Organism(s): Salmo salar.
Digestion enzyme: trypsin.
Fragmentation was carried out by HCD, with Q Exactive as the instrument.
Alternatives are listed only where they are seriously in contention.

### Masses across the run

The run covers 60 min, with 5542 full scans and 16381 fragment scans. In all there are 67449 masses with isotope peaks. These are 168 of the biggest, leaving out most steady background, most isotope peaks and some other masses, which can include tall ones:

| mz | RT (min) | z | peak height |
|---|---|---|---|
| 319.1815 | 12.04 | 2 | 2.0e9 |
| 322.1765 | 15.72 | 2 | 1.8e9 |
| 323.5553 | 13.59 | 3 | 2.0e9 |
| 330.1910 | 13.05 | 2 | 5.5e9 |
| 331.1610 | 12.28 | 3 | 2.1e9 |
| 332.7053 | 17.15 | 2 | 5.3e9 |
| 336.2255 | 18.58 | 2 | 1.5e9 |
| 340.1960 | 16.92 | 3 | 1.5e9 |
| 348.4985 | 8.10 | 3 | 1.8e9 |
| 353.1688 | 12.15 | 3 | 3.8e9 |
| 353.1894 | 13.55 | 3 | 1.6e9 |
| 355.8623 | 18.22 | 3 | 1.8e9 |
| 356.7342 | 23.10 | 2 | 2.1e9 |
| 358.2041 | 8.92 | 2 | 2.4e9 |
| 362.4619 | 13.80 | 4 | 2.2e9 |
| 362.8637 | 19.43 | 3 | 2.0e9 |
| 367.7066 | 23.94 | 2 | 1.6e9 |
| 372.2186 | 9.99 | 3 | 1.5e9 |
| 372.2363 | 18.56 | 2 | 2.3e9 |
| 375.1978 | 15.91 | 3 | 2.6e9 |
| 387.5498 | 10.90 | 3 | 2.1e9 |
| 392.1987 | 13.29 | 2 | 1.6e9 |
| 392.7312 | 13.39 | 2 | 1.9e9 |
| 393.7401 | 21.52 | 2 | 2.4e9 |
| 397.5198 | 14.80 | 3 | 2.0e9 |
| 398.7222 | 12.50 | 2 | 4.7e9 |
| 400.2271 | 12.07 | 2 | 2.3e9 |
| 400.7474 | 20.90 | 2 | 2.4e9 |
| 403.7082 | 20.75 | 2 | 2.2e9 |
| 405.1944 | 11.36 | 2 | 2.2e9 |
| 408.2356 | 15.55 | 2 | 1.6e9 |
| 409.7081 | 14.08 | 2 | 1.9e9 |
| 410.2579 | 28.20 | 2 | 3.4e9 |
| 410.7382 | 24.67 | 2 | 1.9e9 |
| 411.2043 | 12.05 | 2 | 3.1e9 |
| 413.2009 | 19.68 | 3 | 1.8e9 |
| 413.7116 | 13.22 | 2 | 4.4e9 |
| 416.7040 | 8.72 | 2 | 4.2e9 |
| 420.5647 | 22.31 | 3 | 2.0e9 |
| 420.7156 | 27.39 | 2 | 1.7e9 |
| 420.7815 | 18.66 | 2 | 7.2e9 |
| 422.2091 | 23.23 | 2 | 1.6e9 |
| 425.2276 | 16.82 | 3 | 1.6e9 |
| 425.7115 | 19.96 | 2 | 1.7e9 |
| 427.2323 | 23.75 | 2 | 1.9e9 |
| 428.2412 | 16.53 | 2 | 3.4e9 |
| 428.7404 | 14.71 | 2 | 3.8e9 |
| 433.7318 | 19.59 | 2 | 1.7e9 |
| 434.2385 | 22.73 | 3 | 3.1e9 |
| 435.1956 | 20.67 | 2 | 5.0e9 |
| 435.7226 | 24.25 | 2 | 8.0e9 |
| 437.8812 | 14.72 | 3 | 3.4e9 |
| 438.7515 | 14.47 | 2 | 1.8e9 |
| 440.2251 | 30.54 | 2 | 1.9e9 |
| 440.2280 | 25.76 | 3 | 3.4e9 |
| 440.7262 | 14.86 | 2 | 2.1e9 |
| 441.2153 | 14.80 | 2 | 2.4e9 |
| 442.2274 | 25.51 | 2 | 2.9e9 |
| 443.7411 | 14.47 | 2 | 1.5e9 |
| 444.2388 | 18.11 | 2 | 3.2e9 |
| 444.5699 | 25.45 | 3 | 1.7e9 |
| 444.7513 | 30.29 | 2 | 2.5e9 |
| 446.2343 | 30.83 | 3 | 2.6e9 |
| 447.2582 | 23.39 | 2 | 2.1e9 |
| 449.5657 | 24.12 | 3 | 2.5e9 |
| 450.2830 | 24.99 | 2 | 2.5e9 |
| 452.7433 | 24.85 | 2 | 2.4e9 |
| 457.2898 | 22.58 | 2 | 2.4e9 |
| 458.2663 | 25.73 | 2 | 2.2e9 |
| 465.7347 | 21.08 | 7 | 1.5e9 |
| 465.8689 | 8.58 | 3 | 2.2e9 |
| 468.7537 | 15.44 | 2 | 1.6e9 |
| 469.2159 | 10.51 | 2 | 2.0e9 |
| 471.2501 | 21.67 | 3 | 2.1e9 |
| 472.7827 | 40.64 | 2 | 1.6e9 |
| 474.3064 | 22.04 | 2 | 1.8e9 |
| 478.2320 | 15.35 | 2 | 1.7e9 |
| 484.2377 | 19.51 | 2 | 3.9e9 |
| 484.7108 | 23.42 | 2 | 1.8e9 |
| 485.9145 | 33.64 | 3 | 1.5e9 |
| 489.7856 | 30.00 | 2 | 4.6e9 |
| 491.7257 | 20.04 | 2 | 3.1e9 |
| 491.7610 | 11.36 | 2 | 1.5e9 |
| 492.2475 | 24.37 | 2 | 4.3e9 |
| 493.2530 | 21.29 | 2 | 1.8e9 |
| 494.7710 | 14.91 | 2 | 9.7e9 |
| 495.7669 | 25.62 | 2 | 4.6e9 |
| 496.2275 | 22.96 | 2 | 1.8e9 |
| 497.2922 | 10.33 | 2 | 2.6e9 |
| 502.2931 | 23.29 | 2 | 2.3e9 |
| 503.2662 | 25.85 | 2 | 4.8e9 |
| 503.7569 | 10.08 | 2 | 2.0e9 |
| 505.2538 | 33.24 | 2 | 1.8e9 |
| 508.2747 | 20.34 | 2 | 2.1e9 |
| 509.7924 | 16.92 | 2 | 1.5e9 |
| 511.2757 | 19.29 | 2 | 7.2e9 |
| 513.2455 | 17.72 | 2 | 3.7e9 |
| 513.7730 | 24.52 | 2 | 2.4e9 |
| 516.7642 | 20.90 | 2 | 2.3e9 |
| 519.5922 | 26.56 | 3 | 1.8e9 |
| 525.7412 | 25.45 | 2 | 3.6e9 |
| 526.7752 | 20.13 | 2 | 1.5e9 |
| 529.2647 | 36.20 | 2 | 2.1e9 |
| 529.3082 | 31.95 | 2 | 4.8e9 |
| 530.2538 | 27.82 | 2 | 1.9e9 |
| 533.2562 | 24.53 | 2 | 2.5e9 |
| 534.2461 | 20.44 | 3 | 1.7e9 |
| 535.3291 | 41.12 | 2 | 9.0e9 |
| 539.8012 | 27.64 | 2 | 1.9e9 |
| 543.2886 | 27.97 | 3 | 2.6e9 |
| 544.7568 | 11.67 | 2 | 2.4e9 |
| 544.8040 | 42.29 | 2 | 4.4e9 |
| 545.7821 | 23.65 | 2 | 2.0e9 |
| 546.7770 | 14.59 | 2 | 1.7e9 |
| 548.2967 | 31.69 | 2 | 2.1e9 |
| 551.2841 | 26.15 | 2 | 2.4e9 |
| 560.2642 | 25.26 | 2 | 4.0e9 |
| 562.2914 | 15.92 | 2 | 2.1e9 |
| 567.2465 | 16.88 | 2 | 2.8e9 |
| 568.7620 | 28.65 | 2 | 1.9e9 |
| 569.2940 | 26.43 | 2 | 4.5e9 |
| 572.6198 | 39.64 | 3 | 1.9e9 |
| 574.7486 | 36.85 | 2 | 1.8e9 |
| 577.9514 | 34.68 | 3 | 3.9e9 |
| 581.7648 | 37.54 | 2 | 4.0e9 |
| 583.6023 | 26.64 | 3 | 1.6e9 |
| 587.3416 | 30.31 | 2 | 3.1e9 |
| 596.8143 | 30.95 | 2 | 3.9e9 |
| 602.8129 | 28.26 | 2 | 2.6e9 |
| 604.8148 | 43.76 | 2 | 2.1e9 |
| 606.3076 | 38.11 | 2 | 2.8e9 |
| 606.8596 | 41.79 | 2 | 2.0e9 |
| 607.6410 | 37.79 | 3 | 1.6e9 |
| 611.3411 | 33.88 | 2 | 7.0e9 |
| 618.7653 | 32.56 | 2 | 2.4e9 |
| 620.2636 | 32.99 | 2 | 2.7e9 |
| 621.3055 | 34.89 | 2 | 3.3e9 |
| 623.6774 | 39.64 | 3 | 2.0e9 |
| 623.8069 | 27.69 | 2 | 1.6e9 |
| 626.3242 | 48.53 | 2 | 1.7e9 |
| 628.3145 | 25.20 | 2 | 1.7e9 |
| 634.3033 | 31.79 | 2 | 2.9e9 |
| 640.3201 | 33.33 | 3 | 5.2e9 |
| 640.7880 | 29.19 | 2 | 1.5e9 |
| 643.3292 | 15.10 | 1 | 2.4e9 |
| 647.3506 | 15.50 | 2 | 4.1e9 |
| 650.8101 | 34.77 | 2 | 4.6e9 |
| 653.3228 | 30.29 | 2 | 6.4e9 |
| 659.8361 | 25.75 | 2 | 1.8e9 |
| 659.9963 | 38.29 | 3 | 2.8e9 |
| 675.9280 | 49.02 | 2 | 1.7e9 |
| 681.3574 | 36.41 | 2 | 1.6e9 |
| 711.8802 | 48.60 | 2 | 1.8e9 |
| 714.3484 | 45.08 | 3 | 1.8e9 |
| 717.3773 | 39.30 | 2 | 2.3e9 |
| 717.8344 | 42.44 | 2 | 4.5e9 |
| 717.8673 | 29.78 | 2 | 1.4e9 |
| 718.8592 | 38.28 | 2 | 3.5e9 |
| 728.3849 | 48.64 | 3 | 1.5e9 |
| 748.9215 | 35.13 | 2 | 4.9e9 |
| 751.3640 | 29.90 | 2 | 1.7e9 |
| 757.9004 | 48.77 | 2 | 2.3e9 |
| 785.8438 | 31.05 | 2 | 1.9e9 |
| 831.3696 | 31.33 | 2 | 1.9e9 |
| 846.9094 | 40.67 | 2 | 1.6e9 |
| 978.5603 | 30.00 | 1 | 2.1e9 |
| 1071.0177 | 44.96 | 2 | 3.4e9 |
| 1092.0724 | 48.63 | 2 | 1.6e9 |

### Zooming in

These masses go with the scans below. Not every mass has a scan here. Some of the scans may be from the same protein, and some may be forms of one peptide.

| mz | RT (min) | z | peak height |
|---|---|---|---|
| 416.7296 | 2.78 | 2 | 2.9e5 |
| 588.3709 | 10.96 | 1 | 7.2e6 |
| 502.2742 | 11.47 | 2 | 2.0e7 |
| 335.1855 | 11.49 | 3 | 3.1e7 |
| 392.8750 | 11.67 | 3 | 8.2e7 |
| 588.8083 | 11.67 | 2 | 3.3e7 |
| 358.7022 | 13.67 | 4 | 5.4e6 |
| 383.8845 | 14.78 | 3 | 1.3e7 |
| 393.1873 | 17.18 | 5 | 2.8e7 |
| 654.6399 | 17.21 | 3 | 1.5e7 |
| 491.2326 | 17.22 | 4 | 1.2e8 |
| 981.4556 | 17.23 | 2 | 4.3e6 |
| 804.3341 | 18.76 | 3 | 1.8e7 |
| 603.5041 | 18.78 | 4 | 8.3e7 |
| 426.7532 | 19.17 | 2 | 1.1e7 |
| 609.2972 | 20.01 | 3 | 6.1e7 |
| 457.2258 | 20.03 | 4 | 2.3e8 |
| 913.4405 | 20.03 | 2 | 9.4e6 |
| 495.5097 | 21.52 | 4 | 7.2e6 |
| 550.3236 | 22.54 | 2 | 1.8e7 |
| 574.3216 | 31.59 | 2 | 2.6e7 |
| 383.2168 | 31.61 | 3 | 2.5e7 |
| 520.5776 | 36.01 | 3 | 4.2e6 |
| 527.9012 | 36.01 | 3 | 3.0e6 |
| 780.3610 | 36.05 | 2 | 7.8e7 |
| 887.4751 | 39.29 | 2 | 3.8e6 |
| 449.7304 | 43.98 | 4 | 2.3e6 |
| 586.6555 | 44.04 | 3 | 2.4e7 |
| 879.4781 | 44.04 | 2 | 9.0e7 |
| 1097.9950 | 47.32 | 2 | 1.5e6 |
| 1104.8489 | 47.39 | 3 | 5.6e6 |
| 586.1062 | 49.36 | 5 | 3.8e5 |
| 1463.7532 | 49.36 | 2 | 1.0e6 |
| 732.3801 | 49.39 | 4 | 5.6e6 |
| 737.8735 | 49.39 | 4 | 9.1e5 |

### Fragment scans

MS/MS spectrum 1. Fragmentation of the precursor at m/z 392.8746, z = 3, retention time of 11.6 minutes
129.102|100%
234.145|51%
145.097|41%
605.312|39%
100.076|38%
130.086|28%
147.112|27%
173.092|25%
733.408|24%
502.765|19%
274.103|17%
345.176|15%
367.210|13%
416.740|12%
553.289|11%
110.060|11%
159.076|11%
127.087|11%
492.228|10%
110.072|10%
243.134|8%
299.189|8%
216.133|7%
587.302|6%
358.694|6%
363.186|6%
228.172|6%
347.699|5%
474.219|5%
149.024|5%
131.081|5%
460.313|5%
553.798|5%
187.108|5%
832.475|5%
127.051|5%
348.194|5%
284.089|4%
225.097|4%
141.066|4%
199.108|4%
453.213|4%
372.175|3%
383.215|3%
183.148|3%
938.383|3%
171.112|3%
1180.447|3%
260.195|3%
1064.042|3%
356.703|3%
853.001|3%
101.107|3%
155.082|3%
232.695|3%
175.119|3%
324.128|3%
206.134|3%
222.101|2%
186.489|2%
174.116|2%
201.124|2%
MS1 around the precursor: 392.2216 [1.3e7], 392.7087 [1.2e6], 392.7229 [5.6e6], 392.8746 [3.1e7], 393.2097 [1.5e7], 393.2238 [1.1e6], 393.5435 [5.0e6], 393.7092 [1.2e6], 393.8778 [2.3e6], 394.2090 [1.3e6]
First choice: ATGDVKLEESK
Estimated probability: 0.99
Close rivals: none close
Annotation: y1 at 147.11; y2 at 234.15; y3 at 363.19; y4 at 492.23; y5 at 605.31; y6 at 733.41; y6(2+) at 367.21; y7 at 832.48; y7(2+) at 416.74; y9(2+) at 502.77; y10(2+) at 553.29; b2 at 173.09; y1-18 at 129.10; y1-17 at 130.09; y2-18 at 216.13; y3-18 at 345.18; y4-18 at 474.22; y5-18 at 587.30; y6-17(2+) at 358.69; b2-18 at 155.08; a2 at 145.10; int(TG-28) at 131.08; int(TG-18) at 141.07; int(TG) at 159.08; int(VK) at 228.17; int(LE) at 243.13; int(TGD) at 274.10; int(LEE) at 372.18; imm K at 101.11

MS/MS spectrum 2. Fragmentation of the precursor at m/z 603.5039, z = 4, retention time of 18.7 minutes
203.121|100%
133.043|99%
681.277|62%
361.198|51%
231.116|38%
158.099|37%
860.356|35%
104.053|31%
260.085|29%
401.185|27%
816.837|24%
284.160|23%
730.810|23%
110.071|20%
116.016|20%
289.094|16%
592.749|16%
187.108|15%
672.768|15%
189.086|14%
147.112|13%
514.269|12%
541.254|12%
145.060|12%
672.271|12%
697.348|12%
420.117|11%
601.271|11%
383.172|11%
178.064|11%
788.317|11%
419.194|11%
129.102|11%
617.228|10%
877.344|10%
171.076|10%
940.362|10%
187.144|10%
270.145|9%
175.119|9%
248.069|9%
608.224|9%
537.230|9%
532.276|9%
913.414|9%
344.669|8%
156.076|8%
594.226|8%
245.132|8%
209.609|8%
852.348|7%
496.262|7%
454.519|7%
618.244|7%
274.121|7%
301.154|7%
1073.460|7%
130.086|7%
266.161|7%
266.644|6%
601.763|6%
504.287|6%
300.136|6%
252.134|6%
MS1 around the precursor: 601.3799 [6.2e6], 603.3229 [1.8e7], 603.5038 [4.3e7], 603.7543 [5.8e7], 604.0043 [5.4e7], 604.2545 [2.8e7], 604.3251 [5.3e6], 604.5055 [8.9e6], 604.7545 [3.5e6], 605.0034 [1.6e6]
First choice: MVSTLC[Carbamidomethyl]SGDVC[Carbamidomethyl]QC[Carbamidomethyl]SERPC[Carbamidomethyl]HK
Estimated probability: 0.99
Close rivals: none close
Annotation: y1 at 147.11; y4 at 541.25; y5 at 697.35; y7 at 913.41; y8 at 1073.46; y8(2+) at 537.23; y9(2+) at 601.27; y9(3+) at 401.19; y10(2+) at 681.28; y10(3+) at 454.52; y11(2+) at 730.81; y12(2+) at 788.32; y13(2+) at 816.84; y14(2+) at 860.36; y15(2+) at 940.36; b2 at 231.12; b4 at 419.19; b5 at 532.28; y1-18 at 129.10; y1-17 at 130.09; y2-18 at 266.16; y9-17(2+) at 592.75; y10-18(2+) at 672.27; y10-17(2+) at 672.77; b3-18 at 300.14; b5-18 at 514.27; a2 at 203.12; a5 at 504.29; int(SG) at 145.06; int(ST-18) at 171.08; int(VS) at 187.11; int(ST) at 189.09; int(C[Carbamidomethyl]S) at 248.07; int(SGD) at 260.09; int(LC[Carbamidomethyl]) at 274.12; int(C[Carbamidomethyl]Q) at 289.09; int(C[Carbamidomethyl]SGD) at 420.12; imm M at 104.05; imm H at 110.07; imm C(cam) at 133.04

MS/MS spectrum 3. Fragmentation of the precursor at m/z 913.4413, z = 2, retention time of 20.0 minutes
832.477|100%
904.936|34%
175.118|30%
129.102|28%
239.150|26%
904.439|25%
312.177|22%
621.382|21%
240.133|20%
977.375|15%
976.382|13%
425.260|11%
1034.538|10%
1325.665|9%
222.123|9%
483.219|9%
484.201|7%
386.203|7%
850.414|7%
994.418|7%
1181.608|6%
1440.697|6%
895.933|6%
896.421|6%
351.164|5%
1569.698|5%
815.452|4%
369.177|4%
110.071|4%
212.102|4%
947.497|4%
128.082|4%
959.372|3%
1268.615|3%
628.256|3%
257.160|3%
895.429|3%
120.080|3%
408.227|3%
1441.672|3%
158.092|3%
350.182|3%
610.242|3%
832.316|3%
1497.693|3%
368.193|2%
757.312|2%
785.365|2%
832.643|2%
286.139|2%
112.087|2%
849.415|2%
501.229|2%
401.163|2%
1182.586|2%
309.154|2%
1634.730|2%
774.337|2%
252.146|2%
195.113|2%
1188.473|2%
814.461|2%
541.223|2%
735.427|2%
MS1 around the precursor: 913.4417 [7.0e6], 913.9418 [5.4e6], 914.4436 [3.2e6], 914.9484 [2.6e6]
First choice: QKEDGSFSDPNPVIHR
Estimated probability: 0.99
Close rivals: none close
Annotation: y1 at 175.12; y2 at 312.18; y3 at 425.26; y5 at 621.38; y6 at 735.43; y7 at 832.48; y8 at 947.50; y9 at 1034.54; y10 at 1181.61; y12 at 1325.67; y13 at 1440.70; y14(2+) at 785.37; y15(2+) at 849.42; b2 at 257.16; b3 at 386.20; b4 at 501.23; b9 at 994.42; y1-17 at 158.09; y7-17 at 815.45; b2-18 at 239.15; b2-17 at 240.13; b3-18 at 368.19; b3-17 at 369.18; b4-18 at 483.22; b4-17 at 484.20; b5-17 at 541.22; b6-17 at 628.26; b7-18 at 774.34; b9-17 at 977.38; b11-17 at 1188.47; b14-17 at 1497.69; b15-17 at 1634.73; precursor-18(2+) at 904.44; precursor-17(2+) at 904.94; int(PN) at 212.10; int(PNP) at 309.15; imm H at 110.07; imm R-17 at 112.09; imm F at 120.08

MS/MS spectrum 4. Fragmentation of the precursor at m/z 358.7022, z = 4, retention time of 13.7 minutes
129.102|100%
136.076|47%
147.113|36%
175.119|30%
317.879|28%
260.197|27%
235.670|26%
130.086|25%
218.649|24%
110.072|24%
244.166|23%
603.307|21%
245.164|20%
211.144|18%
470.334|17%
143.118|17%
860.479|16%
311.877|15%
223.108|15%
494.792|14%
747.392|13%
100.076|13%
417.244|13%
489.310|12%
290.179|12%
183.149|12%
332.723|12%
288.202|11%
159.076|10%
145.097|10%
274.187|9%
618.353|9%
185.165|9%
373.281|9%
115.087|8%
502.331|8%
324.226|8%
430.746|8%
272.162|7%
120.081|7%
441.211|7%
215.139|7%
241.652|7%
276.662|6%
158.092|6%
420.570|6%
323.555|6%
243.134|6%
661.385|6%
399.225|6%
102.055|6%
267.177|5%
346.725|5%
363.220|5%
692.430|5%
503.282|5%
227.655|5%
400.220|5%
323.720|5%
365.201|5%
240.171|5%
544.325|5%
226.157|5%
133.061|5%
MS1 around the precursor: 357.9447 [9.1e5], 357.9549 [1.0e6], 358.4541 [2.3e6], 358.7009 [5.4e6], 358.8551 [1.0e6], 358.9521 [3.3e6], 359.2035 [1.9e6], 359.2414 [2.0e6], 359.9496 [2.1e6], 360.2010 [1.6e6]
Compared with scan 1, this peptide measures about 255.18 Da heavier. Shifted by that mass, divided by the ion's charge: that scan's y2 to 489.31 (y4 here), y3 to 618.35 (y5 here), y4 to 747.39 (y6 here), y5 to 860.48 (y7 here), y6(2+) to 494.79 (y8(2+) here).
First choice: ATGDVKLEESKVR
Estimated probability: 0.99
Close rivals: none close
Annotation: y1 at 175.12; y2 at 274.19; y4 at 489.31; y4(2+) at 245.16; y5 at 618.35; y6 at 747.39; y7 at 860.48; y7(2+) at 430.75; y8(2+) at 494.79; y9(2+) at 544.33; y9(3+) at 363.22; y11(3+) at 420.57; y1-17 at 158.09; y6-18(2+) at 365.20; a2 at 145.10; imm E at 102.06

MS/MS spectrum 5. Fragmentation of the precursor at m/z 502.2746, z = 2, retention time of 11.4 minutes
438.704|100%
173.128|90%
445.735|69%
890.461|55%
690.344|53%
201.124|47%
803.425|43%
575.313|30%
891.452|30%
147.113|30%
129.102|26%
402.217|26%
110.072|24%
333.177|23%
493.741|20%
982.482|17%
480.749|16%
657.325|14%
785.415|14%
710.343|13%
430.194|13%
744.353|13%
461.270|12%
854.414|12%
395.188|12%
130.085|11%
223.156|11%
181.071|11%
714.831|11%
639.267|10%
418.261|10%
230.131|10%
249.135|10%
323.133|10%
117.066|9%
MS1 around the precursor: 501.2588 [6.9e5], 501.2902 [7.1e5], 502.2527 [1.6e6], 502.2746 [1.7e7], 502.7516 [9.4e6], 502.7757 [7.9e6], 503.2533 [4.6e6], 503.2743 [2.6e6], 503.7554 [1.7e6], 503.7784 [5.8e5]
First choice: LSLDNKGEK
Estimated probability: 0.99
Close rivals: none close
Annotation: y1 at 147.11; y3 at 333.18; y4 at 461.27; y5 at 575.31; y6 at 690.34; y7 at 803.43; y7(2+) at 402.22; y8 at 890.46; y8(2+) at 445.74; b2 at 201.12; y1-18 at 129.10; y1-17 at 130.09; y7-18 at 785.42; a2 at 173.13; int(SLDN) at 430.19

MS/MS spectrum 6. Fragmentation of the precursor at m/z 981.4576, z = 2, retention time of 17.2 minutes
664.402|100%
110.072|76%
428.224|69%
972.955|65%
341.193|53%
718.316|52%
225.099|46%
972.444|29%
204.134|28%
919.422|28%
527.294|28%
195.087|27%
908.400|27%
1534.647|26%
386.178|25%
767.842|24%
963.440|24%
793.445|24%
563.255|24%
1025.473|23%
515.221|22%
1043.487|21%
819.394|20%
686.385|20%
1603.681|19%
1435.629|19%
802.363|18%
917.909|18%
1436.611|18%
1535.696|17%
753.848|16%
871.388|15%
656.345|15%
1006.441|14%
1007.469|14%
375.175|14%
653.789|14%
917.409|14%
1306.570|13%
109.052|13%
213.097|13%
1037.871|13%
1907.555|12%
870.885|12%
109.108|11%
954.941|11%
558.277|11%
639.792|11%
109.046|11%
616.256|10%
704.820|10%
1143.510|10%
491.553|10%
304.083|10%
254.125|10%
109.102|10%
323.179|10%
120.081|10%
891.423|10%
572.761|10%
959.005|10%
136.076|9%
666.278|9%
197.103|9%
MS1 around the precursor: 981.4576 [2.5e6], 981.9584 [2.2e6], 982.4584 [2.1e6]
First choice: NRDEQYISHYEVSHGK
Estimated probability: 0.99
Close rivals: none close
Annotation: y2 at 204.13; y3 at 341.19; y4 at 428.22; y5 at 527.29; y6 at 656.35; y7 at 819.39; y9 at 1043.49; b3 at 386.18; b4 at 515.22; b7 at 919.42; b8 at 1006.44; b9 at 1143.51; b10 at 1306.57; b10(2+) at 653.79; b11 at 1435.63; b11(2+) at 718.32; b12(2+) at 767.84; b15(2+) at 908.40; y3-18 at 323.18; y7-17 at 802.36; y9-18 at 1025.47; b2-17 at 254.13; b9-18(2+) at 563.26; b14-18(2+) at 870.89; b14-17(2+) at 871.39; a7 at 891.42; precursor-18(2+) at 972.44; precursor-17(2+) at 972.96; int(HG) at 195.09; int(SH-28) at 197.10; int(SH) at 225.10; imm H at 110.07; imm Y at 136.08

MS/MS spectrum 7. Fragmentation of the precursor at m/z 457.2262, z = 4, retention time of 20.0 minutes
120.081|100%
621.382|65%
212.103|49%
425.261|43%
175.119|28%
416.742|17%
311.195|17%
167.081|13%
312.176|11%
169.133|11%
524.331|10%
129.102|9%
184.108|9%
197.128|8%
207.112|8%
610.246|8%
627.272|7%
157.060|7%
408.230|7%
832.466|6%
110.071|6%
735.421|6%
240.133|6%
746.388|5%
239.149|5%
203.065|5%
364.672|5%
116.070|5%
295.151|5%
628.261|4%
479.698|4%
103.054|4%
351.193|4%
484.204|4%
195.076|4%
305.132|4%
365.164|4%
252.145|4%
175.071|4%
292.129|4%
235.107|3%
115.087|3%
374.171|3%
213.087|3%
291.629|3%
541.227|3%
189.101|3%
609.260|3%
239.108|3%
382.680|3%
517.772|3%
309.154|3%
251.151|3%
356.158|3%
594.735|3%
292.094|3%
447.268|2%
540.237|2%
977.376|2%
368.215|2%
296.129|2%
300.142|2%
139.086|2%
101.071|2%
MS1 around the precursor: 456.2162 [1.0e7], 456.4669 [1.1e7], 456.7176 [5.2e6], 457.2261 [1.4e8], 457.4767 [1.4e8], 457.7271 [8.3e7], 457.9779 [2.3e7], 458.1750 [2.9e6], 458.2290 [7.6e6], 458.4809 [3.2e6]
Same neutral mass as scan 3, at another charge and at about the same time. Shared peaks include that scan's y1, y2, y3, y5 and y6.
First choice: QKEDGSFSDPNPVIHR
Estimated probability: 0.99
Close rivals: none close
Annotation: y1 at 175.12; y2 at 312.18; y3 at 425.26; y4 at 524.33; y5 at 621.38; y5(2+) at 311.20; y6 at 735.42; y6(2+) at 368.22; y7(2+) at 416.74; y9(2+) at 517.77; y2-17 at 295.15; y3-17 at 408.23; b2-18 at 239.15; b2-17 at 240.13; b2-18(2+) at 120.08; b4-17 at 484.20; b5-18 at 540.24; b5-17 at 541.23; b6-18 at 627.27; b6-17 at 628.26; b9-17 at 977.38; a1 at 101.07; int(PV-28) at 169.13; int(SD-28) at 175.07; int(PN-28) at 184.11; int(PV) at 197.13; int(SD) at 203.07; int(SF-28) at 207.11; int(PN) at 212.10; int(DP) at 213.09; int(SF) at 235.11; int(IH) at 251.15; int(GSF) at 292.13; int(PNP) at 309.15; int(PVIH) at 447.27; imm H at 110.07

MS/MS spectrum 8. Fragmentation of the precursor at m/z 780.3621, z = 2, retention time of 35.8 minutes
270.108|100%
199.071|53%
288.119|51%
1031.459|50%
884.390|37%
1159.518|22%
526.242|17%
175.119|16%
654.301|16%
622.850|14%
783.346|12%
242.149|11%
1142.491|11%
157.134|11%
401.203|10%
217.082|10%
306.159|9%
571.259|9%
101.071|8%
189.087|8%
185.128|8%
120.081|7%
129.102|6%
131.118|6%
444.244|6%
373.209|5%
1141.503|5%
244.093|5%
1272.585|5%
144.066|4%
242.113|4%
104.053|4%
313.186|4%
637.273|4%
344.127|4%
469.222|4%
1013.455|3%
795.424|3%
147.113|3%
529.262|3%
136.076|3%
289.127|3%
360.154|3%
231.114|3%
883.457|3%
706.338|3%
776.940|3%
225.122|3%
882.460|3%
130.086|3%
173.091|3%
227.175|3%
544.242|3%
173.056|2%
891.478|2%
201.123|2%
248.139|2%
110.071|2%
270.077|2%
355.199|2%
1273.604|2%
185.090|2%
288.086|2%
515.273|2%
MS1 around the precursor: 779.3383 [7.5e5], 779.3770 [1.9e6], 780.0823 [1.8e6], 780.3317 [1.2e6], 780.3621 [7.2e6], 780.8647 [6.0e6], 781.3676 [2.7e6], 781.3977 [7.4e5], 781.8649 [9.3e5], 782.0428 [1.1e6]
First choice: DTALQFTEQGYMR
Estimated probability: 0.99
Close rivals: none close
Annotation: y1 at 175.12; y2 at 306.16; y3 at 469.22; y4 at 526.24; y5 at 654.30; y6 at 783.35; y7 at 884.39; y8 at 1031.46; y9 at 1159.52; b2 at 217.08; b3 at 288.12; b4 at 401.20; b5 at 529.26; y5-17 at 637.27; y8-18 at 1013.46; y9-18 at 1141.50; y9-17 at 1142.49; y9-18(2+) at 571.26; b2-18 at 199.07; b3-18 at 270.11; a2 at 189.09; a4 at 373.21; int(AL-28) at 157.13; int(TA) at 173.09; int(AL) at 185.13; int(LQ) at 242.15; int(ALQ) at 313.19; imm Q at 101.07; imm M at 104.05; imm F at 120.08; imm Y at 136.08

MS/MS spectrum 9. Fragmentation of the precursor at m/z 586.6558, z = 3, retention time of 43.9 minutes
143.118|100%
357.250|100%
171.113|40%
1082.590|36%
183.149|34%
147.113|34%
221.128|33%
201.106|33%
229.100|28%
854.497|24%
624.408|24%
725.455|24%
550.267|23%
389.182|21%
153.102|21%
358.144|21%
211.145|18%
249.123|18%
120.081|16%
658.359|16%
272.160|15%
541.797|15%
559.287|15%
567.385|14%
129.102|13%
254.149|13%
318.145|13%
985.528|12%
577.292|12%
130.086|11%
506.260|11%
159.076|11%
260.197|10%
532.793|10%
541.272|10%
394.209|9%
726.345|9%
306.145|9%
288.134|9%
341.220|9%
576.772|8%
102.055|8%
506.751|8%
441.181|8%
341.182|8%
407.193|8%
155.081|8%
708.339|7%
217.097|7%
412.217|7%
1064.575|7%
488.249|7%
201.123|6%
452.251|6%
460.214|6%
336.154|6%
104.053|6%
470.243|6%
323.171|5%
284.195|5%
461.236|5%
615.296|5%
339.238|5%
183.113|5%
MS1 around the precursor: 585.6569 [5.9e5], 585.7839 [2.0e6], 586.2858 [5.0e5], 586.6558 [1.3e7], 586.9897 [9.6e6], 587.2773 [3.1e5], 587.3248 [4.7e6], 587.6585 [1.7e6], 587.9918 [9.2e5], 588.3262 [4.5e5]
First choice: AVTFSAVPMETGPIPIK
Estimated probability: 0.99
Close rivals: none close
Annotation: y1 at 147.11; y2 at 260.20; y3 at 357.25; y5 at 567.39; y5(2+) at 284.20; y6 at 624.41; y7 at 725.46; y8 at 854.50; y9 at 985.53; y10 at 1082.59; y10(2+) at 541.80; b2 at 171.11; b3 at 272.16; b5 at 506.26; b6 at 577.29; y1-18 at 129.10; y1-17 at 130.09; y3-18 at 339.24; y10-18 at 1064.58; y10-18(2+) at 532.79; b2-18 at 153.10; b3-18 at 254.15; b5-18 at 488.25; b6-18 at 559.29; b7-18 at 658.36; a2 at 143.12; int(GP) at 155.08; int(SA) at 159.08; int(VT-18) at 183.11; int(PI-28) at 183.15; int(PM-28) at 201.11; int(VT) at 201.12; int(PI) at 211.15; int(TF-28) at 221.13; int(PM) at 229.10; int(TF) at 249.12; int(FSA-18) at 288.13; int(FSA) at 306.15; int(TFS-18) at 318.15; int(TFS) at 336.15; int(PME) at 358.14; int(TFSA) at 407.19; imm E at 102.06; imm M at 104.05; imm F at 120.08

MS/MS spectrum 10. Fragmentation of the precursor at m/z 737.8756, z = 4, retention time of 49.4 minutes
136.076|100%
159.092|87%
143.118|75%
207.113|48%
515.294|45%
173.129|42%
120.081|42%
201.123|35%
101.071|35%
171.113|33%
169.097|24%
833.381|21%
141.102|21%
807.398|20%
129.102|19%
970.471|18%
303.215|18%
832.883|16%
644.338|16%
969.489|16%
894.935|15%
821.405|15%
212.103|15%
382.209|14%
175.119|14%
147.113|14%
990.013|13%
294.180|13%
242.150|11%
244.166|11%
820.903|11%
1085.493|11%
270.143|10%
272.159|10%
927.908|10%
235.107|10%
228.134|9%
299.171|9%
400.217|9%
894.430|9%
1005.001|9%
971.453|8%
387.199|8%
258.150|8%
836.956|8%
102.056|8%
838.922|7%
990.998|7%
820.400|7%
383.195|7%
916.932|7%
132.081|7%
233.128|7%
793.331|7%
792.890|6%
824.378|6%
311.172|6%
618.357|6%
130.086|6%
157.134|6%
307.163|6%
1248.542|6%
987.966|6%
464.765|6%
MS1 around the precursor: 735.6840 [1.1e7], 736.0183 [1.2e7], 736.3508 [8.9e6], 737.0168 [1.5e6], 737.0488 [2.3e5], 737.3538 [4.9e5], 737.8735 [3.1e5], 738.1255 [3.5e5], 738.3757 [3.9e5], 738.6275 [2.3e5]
First choice: not identified

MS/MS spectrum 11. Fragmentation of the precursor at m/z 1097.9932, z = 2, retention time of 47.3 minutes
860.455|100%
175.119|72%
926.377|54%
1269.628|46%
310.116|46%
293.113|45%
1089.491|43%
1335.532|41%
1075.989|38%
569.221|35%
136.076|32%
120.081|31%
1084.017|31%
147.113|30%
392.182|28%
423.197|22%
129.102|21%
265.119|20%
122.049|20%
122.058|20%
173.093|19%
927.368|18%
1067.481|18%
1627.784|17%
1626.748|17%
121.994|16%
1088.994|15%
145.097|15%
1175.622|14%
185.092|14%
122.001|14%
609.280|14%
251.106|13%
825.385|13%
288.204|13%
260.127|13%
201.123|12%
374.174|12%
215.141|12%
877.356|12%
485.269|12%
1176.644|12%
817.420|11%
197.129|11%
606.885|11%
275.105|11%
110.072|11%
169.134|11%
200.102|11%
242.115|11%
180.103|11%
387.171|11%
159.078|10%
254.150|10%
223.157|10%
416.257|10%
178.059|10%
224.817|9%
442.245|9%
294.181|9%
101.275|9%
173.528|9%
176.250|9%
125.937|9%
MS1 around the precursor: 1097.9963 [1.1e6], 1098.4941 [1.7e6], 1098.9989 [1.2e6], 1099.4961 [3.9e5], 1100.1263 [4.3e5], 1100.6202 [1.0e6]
First choice: TASATDIEDFFDTTNQQIR with a sodium ion in place of a proton (+21.982 Da) (unlocalised)
Estimated probability: 0.40
Close rivals: none close
Annotation: y1 at 175.12; y2 at 288.20; y3 at 416.26; y7 at 860.46; y10 at 1269.63; b2 at 173.09; b3 at 260.13; b6 at 569.22; b9 at 926.38; b12 at 1335.53; b3-18 at 242.12; a2 at 145.10; precursor-18(2+) at 1088.99; precursor-17(2+) at 1089.49; int(AS) at 159.08; imm F at 120.08

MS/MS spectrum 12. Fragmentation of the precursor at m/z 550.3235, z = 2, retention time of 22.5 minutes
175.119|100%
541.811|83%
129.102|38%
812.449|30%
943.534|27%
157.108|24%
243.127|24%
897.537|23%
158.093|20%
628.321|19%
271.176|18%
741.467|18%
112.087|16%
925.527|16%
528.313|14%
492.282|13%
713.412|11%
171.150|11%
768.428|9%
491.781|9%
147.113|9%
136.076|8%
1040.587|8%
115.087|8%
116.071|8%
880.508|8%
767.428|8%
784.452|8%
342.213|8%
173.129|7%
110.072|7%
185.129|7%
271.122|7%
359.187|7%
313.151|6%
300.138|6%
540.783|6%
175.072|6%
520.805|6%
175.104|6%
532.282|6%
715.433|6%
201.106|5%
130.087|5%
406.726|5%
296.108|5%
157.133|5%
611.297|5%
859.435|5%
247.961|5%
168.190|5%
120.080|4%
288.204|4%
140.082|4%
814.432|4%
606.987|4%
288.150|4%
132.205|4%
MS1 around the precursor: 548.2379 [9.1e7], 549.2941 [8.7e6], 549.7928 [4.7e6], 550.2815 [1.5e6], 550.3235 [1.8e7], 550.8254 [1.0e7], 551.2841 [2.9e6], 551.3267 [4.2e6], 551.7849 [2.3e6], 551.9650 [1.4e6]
First choice: RMAPTALALR
Estimated probability: 0.99
Close rivals: none close
Annotation: y1 at 175.12; y2 at 288.20; y7 at 741.47; y9 at 943.53; b2 at 288.15; b3 at 359.19; b6 at 628.32; b8 at 812.45; b8(2+) at 406.73; b9 at 925.53; y1-18 at 157.11; y1-17 at 158.09; y2-17 at 271.18; y3-17 at 342.21; b2-17 at 271.12; b6-17 at 611.30; a8 at 784.45; a9 at 897.54; precursor-17(2+) at 541.81; int(AL-28) at 157.13; int(AL) at 185.13; int(MAP) at 300.14; imm R-17 at 112.09

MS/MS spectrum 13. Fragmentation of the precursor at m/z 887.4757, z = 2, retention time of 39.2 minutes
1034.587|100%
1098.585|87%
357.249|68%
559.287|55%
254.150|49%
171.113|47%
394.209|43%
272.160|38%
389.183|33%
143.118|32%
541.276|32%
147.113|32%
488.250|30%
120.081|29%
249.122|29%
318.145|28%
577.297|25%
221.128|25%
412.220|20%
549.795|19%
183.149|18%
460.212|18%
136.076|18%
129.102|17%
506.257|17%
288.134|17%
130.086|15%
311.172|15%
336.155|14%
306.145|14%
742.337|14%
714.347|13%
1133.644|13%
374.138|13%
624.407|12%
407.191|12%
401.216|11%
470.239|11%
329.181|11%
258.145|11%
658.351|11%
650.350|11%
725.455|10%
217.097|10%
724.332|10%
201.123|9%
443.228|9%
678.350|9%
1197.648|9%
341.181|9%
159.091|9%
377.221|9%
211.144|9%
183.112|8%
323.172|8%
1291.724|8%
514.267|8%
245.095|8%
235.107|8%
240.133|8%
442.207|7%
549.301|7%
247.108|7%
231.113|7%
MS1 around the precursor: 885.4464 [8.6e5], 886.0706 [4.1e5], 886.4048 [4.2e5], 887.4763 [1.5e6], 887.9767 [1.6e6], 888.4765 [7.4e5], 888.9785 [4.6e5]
Relative to scan 9, this peptide measures about 15.99 Da heavier. The peaks in common include scan 9's b2, b3, b5, b6, y1, y3, y6 and y7. Shifted by that mass, divided by the ion's charge: scan 9's y10 to 1098.59, y10(2+) to 549.80.
First choice: AVTFSAVPM[Oxidation]ETGPIPIK
Estimated probability: 0.99
Close rivals: none close
Annotation: y1 at 147.11; y3 at 357.25; y6 at 624.41; y7 at 725.46; y10 at 1098.59; y10(2+) at 549.80; y11 at 1197.65; b2 at 171.11; b3 at 272.16; b5 at 506.26; b6 at 577.30; y1-18 at 129.10; y1-17 at 130.09; y10-64 at 1034.59; y13-64 at 1291.72; b3-18 at 254.15; b4-18 at 401.22; b5-18 at 488.25; b6-18 at 559.29; b7-18 at 658.35; a2 at 143.12; a6 at 549.30; int(VT-18) at 183.11; int(PI-28) at 183.15; int(VT) at 201.12; int(PI) at 211.14; int(FS-18) at 217.10; int(TF-28) at 221.13; int(TF-18) at 231.11; int(FS) at 235.11; int(SAV-18) at 240.13; int(PM[Oxidation]) at 245.10; int(TF) at 249.12; int(SAV) at 258.15; int(FSA-18) at 288.13; int(FSA) at 306.15; int(TFS-18) at 318.15; int(TFS) at 336.16; int(PM[Oxidation]E) at 374.14; int(TFSA) at 407.19; imm F at 120.08

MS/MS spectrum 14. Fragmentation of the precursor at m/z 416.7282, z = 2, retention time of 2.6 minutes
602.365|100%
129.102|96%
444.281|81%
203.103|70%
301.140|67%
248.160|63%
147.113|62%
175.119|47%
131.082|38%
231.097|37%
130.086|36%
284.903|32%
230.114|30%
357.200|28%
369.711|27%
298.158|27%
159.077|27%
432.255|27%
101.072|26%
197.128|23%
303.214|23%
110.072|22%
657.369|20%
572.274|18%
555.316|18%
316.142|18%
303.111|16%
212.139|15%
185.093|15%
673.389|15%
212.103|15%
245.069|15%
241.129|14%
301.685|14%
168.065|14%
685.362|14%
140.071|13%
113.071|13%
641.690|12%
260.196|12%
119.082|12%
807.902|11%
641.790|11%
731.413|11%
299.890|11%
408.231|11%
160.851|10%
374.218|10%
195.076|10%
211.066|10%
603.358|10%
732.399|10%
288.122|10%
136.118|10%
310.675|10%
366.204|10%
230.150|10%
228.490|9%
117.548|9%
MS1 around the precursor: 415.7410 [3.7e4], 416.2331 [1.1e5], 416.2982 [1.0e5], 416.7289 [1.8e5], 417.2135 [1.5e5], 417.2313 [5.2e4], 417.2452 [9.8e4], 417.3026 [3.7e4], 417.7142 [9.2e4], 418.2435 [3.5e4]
First choice: TEGIEKR
Estimated probability: 0.98
Close rivals: none close
Annotation: y1 at 175.12; y2 at 303.21; y3 at 432.26; y5 at 602.37; y5(2+) at 301.69; y6 at 731.41; y6(2+) at 366.20; b2 at 231.10; b3 at 288.12; y6-18(2+) at 357.20; a2 at 203.10

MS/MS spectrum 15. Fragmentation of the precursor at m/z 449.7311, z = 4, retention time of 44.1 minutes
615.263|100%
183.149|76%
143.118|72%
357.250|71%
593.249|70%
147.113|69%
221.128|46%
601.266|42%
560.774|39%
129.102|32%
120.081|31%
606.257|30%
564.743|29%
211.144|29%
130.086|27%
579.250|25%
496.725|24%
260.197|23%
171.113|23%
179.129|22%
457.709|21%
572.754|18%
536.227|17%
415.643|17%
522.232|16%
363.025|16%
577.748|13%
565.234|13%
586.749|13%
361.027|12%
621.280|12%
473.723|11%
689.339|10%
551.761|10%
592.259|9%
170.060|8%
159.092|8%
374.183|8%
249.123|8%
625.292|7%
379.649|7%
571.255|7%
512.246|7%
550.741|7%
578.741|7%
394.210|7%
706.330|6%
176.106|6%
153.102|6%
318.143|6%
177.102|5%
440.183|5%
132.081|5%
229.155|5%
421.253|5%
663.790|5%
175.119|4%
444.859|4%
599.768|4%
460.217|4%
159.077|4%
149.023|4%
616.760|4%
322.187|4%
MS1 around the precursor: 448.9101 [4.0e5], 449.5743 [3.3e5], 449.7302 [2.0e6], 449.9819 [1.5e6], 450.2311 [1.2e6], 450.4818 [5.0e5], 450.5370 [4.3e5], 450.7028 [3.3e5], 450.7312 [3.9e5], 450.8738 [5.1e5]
First choice: AVTFSAVPMETGPIPIK + a potassium ion in place of a proton (+37.956 Da) (site open)
Estimated probability: 0.40
Close rivals: none close
Annotation: y1 at 147.11; y2 at 260.20; y3 at 357.25; y3(2+) at 179.13; y9(2+) at 512.25; y10(2+) at 560.77; y13(2+) at 689.34; b2 at 171.11; y1-18 at 129.10; y1-17 at 130.09; b2-18 at 153.10; a2 at 143.12; imm F at 120.08

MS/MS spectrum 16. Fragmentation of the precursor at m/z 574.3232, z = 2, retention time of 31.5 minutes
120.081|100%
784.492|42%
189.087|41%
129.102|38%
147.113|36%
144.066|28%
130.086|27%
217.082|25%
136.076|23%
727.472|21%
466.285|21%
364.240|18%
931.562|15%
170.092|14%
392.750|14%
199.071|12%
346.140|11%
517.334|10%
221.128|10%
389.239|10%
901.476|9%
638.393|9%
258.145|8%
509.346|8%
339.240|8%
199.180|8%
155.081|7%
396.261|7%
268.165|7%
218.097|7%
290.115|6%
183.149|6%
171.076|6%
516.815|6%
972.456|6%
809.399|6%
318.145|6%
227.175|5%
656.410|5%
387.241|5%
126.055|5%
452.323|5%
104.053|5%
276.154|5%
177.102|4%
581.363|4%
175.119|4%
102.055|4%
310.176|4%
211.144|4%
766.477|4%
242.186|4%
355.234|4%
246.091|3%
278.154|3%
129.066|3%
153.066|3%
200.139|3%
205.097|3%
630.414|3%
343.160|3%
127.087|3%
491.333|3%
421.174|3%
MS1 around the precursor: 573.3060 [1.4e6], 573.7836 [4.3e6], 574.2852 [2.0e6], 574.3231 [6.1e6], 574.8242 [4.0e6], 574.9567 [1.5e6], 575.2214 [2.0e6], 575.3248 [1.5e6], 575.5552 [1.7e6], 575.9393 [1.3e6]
First choice: DTFGPLKLEK
Estimated probability: 0.99
Close rivals: none close
Annotation: y1 at 147.11; y2 at 276.15; y3 at 389.24; y4 at 517.33; y5 at 630.41; y6 at 727.47; y6(2+) at 364.24; y7 at 784.49; y7(2+) at 392.75; y8 at 931.56; y8(2+) at 466.29; b2 at 217.08; b4 at 421.17; y1-18 at 129.10; y1-17 at 130.09; y2-18 at 258.15; y6-18(2+) at 355.23; y7-18 at 766.48; b2-18 at 199.07; b3-18 at 346.14; a2 at 189.09; int(GP-28) at 127.09; int(GP) at 155.08; int(FG-28) at 177.10; int(PL-28) at 183.15; int(FG) at 205.10; int(PL) at 211.14; int(LK) at 242.19; int(GPL) at 268.17; int(PLK) at 339.24; int(GPLK) at 396.26; int(PLKL) at 452.32; int(PLKLE) at 581.36; imm E at 102.06; imm F at 120.08

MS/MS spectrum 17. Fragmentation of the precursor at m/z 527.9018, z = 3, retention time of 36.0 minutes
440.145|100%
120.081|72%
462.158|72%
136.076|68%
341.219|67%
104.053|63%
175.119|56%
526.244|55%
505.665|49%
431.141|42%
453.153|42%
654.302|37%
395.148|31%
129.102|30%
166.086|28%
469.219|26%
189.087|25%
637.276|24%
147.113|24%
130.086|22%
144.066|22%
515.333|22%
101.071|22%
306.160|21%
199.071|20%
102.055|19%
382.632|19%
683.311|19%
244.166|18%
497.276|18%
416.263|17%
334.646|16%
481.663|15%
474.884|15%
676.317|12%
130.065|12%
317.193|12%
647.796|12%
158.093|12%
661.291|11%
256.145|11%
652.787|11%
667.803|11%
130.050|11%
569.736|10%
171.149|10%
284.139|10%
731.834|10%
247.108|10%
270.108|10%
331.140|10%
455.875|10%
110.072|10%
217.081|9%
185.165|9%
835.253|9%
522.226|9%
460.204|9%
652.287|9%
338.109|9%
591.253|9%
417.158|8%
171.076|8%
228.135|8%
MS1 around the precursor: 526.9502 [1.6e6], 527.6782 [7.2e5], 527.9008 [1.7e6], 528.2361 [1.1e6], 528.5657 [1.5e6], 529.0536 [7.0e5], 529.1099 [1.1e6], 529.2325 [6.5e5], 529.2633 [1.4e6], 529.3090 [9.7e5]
Relative to scan 8, this peptide measures about 21.97 Da heavier. Recurring here: scan 8's b2, y1, y2, y3, y4 and y5.
First choice: DTALQFTEQGYMR and a sodium ion in place of a proton (+21.982 Da), position not fixed by the fragments
Estimated probability: 0.90
Close rivals: none close
Annotation: y1 at 175.12; y2 at 306.16; y3 at 469.22; y4 at 526.24; y5 at 654.30; y9(2+) at 591.25; y10(2+) at 647.80; y11(2+) at 683.31; y11(3+) at 455.88; b2 at 217.08; y1-17 at 158.09; y5-17 at 637.28; b2-18 at 199.07; b3-18 at 270.11; a2 at 189.09; precursor-17(3+) at 522.23; imm Q at 101.07; imm M at 104.05; imm F at 120.08; imm Y at 136.08

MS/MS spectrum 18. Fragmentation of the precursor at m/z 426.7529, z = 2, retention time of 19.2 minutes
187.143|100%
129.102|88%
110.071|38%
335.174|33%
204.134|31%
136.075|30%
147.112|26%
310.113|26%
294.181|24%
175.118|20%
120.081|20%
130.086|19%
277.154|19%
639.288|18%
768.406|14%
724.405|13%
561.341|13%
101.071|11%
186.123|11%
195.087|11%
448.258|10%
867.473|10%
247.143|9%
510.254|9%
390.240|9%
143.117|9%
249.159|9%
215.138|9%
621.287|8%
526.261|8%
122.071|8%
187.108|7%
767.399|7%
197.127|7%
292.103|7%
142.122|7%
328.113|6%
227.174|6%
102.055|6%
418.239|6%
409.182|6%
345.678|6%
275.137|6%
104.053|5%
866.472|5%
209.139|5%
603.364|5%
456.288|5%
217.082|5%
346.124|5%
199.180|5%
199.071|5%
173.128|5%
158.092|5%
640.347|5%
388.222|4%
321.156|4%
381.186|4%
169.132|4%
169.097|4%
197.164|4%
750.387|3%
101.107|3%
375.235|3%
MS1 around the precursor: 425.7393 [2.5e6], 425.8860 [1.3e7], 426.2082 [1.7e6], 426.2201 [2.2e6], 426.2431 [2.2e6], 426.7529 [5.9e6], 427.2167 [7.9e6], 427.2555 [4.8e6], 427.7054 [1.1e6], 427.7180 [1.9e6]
First choice: KYLIMGK
Estimated probability: 0.99
Close rivals: none close
Annotation: y1 at 147.11; y2 at 204.13; y3 at 335.17; y4 at 448.26; y5 at 561.34; y6 at 724.41; y1-18 at 129.10; y1-17 at 130.09; y2-18 at 186.12; y2-17 at 187.11; b2-17 at 275.14; b3-17 at 388.22; a1 at 101.11; precursor-17(2+) at 418.24; int(YLI) at 390.24; imm M at 104.05; imm Y at 136.08

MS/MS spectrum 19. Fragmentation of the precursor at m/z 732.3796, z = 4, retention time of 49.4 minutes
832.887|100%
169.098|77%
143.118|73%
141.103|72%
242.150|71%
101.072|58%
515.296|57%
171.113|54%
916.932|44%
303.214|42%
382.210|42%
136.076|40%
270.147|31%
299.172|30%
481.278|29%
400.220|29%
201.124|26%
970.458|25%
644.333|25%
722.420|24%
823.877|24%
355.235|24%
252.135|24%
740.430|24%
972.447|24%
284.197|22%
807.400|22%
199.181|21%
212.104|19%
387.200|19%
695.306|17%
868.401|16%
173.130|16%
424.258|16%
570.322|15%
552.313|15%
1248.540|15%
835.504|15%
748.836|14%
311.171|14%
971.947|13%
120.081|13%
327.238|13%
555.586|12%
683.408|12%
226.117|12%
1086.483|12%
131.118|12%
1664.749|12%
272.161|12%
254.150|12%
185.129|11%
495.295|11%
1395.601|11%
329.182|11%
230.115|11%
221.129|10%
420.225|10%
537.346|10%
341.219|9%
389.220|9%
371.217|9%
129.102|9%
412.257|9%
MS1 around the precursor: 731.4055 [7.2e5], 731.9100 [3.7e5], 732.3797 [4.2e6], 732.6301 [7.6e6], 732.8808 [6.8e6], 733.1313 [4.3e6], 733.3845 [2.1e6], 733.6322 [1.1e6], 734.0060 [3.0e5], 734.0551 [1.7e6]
First choice: AVQTVAIGLLQPAPATFYDYYEPDRK
Estimated probability: 0.99
Close rivals: none close
Annotation: y2 at 303.21; y4 at 515.30; y5 at 644.33; y6 at 807.40; y7 at 970.46; y9 at 1248.54; y10 at 1395.60; y11(2+) at 748.84; y13 at 1664.75; y13(2+) at 832.89; y13(3+) at 555.59; y14(2+) at 868.40; y15(2+) at 916.93; b2 at 171.11; b3 at 299.17; b4 at 400.22; b6 at 570.32; b7 at 683.41; b8 at 740.43; y1-18 at 129.10; y13-18(2+) at 823.88; y16-18(2+) at 971.95; y16-17(2+) at 972.45; b4-18 at 382.21; b5-18 at 481.28; b6-18 at 552.31; b8-18 at 722.42; b9-18 at 835.50; a2 at 143.12; int(PA-28) at 141.10; int(PA) at 169.10; int(TV-28) at 173.13; int(AI) at 185.13; int(TV) at 201.12; int(QT-18) at 212.10; int(QP) at 226.12; int(QT) at 230.12; int(LQ) at 242.15; int(TVA-18) at 254.15; int(TVA) at 272.16; int(VAI) at 284.20; int(VQT-18) at 311.17; int(VQT) at 329.18; int(VAIG) at 341.22; int(LLQ) at 355.24; int(GLLQ) at 412.26; int(PATFYD) at 695.31; imm Q at 101.07; imm F at 120.08; imm Y at 136.08

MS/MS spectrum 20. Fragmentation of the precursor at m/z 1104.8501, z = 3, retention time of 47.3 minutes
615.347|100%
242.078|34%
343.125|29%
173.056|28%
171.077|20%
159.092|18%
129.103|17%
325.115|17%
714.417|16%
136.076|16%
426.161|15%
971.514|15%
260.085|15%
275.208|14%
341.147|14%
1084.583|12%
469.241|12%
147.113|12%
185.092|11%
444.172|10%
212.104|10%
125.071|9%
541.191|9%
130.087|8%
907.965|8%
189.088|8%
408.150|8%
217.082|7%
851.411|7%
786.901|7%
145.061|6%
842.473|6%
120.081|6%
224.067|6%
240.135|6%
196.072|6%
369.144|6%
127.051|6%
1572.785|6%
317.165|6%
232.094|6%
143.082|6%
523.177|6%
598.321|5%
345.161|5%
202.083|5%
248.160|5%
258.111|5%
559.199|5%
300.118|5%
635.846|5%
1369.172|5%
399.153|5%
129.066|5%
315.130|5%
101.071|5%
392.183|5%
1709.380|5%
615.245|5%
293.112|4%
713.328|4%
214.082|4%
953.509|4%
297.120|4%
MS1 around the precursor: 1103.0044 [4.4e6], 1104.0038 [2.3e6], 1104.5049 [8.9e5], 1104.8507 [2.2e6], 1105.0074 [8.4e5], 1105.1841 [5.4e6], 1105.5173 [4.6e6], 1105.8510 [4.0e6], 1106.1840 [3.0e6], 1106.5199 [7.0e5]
First choice: DGSTTDSNGQMQYLLESNTWIEQVPNEKK
Estimated probability: 0.90
Close rivals: none close
Annotation: y1 at 147.11; y2 at 275.21; y5 at 615.35; y6 at 714.42; y7 at 842.47; y8 at 971.51; y9 at 1084.58; y10(2+) at 635.85; y13 at 1572.79; y13(2+) at 786.90; y14(2+) at 851.41; y15(2+) at 907.97; b2 at 173.06; b3 at 260.09; y1-18 at 129.10; y1-17 at 130.09; y5-17 at 598.32; y8-18 at 953.51; b3-18 at 242.08; b4-18 at 343.13; b5-18 at 444.17; b6-18 at 559.20; a2 at 145.06; a3 at 232.09; int(ST-18) at 171.08; int(ST) at 189.09; int(SN) at 202.08; int(PN) at 212.10; int(TD) at 217.08; int(EQ) at 258.11; int(PNE) at 341.15; int(PNEK) at 469.24; imm Q at 101.07; imm Y at 136.08; imm W at 159.09

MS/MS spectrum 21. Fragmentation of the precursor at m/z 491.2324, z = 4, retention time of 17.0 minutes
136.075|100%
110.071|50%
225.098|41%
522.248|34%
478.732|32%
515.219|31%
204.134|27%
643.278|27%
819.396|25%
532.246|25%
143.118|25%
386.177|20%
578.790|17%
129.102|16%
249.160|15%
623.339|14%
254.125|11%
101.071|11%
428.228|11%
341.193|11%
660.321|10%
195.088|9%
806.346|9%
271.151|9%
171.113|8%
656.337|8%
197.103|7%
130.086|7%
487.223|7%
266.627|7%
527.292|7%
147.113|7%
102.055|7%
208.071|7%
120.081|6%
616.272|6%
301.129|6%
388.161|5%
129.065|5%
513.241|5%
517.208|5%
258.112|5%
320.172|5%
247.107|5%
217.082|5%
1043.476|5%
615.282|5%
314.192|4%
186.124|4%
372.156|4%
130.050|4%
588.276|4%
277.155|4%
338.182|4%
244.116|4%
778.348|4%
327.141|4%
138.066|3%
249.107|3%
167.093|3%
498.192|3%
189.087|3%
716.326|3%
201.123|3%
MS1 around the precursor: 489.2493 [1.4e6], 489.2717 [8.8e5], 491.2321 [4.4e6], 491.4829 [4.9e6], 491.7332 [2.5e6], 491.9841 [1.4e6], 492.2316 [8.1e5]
The same neutral mass as scan 6, in a different charge state and at about the same time. Recurring here: scan 6's b3, b4, y2, y3, y4, y5, y6 and y7.
First choice: NRDEQYISHYEVSHGK
Estimated probability: 0.99
Close rivals: none close
Annotation: y1 at 147.11; y2 at 204.13; y3 at 341.19; y4 at 428.23; y5 at 527.29; y6 at 656.34; y7 at 819.40; y8(2+) at 478.73; y9(2+) at 522.25; y10(2+) at 578.79; y11(2+) at 660.32; b2 at 271.15; b3 at 386.18; b4 at 515.22; b4(2+) at 258.11; b5 at 643.28; b6 at 806.35; y1-18 at 129.10; y1-17 at 130.09; y2-18 at 186.12; y9-18(2+) at 513.24; b2-17 at 254.13; b4-17 at 498.19; b4-18(2+) at 249.11; a4 at 487.22; a5 at 615.28; a6 at 778.35; int(HG-28) at 167.09; int(HG) at 195.09; int(SH-28) at 197.10; int(IS) at 201.12; int(SH) at 225.10; int(YI-28) at 249.16; int(YI) at 277.16; int(HY) at 301.13; int(ISH-18) at 320.17; int(ISH) at 338.18; int(SHY) at 388.16; imm Q at 101.07; imm E at 102.06; imm H at 110.07; imm Y at 136.08

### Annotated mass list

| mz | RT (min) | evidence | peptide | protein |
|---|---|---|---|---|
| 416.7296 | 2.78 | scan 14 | TEGIEKR | Complement C4 (A0ABM3EVL7) |
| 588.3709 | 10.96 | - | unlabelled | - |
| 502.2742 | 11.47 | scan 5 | LSLDNKGEK | Complement C4 (A0ABM3EVL7) |
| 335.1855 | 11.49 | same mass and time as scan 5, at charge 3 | LSLDNKGEK | Complement C4 (A0ABM3EVL7) |
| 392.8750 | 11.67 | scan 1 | ATGDVKLEESK | Complement C4 (A0ABM3EVL7) |
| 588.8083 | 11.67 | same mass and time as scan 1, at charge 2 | ATGDVKLEESK | Complement C4 (A0ABM3EVL7) |
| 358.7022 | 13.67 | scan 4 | ATGDVKLEESKVR | Complement C4 (A0ABM3EVL7) |
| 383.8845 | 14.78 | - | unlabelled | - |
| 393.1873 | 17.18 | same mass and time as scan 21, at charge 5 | NRDEQYISHYEVSHGK | Complement C4 (A0ABM3EVL7) |
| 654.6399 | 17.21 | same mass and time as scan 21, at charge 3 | NRDEQYISHYEVSHGK | Complement C4 (A0ABM3EVL7) |
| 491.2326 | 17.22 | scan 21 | NRDEQYISHYEVSHGK | Complement C4 (A0ABM3EVL7) |
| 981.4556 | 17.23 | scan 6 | NRDEQYISHYEVSHGK | Complement C4 (A0ABM3EVL7) |
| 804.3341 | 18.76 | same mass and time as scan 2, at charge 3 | MVSTLC[Carbamidomethyl]SGDVC[Carbamidomethyl]QC[Carbamidomethyl]SERPC[Carbamidomethyl]HK | Complement C4 (A0ABM3EVL7) |
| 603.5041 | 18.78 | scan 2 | MVSTLC[Carbamidomethyl]SGDVC[Carbamidomethyl]QC[Carbamidomethyl]SERPC[Carbamidomethyl]HK | Complement C4 (A0ABM3EVL7) |
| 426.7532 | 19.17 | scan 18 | KYLIMGK | Complement C4 (A0ABM3EVL7) |
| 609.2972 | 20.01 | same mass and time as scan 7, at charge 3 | QKEDGSFSDPNPVIHR | Complement C4 (A0ABM3EVL7) |
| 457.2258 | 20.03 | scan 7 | QKEDGSFSDPNPVIHR | Complement C4 (A0ABM3EVL7) |
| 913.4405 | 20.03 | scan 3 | QKEDGSFSDPNPVIHR | Complement C4 (A0ABM3EVL7) |
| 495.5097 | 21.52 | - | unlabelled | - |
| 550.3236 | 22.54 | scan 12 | RMAPTALALR | Complement C4 (A0ABM3EVL7) |
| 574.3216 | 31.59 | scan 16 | DTFGPLKLEK | Complement C4 (A0ABM3EVL7) |
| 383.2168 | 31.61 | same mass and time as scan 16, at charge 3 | DTFGPLKLEK | Complement C4 (A0ABM3EVL7) |
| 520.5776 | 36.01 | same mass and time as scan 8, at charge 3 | DTALQFTEQGYMR | Complement C4 (A0ABM3EVL7) |
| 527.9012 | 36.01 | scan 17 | DTALQFTEQGYMR with a sodium ion in place of a proton (+21.982 Da); the site is not settled | Complement C4 (A0ABM3EVL7) |
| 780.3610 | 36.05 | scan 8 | DTALQFTEQGYMR | Complement C4 (A0ABM3EVL7) |
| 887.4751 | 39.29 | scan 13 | AVTFSAVPM[Oxidation]ETGPIPIK | Complement C4 (A0ABM3EVL7) |
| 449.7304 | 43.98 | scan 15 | AVTFSAVPMETGPIPIK, carrying a potassium ion in place of a proton (+37.956 Da) at an undetermined site (only a guess) | Complement C4 (A0ABM3EVL7), if the peptide is right |
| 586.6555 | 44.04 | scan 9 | AVTFSAVPMETGPIPIK | Complement C4 (A0ABM3EVL7) |
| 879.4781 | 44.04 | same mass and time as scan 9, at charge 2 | AVTFSAVPMETGPIPIK | Complement C4 (A0ABM3EVL7) |
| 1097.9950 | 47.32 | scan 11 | TASATDIEDFFDTTNQQIR with a sodium ion in place of a proton (+21.982 Da) (unlocalised) (only a guess) | Complement C4 (A0ABM3EVL7), if the peptide is right |
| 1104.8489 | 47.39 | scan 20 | DGSTTDSNGQMQYLLESNTWIEQVPNEKK | Complement C4 (A0ABM3EVL7) |
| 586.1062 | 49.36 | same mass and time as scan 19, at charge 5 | AVQTVAIGLLQPAPATFYDYYEPDRK | Complement C4 (A0ABM3EVL7) |
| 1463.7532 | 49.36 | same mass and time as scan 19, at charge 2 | AVQTVAIGLLQPAPATFYDYYEPDRK | Complement C4 (A0ABM3EVL7) |
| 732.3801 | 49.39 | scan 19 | AVQTVAIGLLQPAPATFYDYYEPDRK | Complement C4 (A0ABM3EVL7) |
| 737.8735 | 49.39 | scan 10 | unlabelled | - |

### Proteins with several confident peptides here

- Scans 1, 2, 3, 4, 5, 6, 7, 8, 9, 12, 13, 14, 16, 17, 18, 19, 20 and 21: 14 peptides of Complement C4 (LOC106573398, A0ABM3EVL7). These scans cover residues 883-899, 922-928, 1006-1015, 1032-1044, 1112-1127, 1330-1338, 1488-1503, 1521-1546, 1559-1578, 1581-1590, 1633-1645 and 1662-1697 of its 1724 residues. Scans 11 and 15 may belong here too.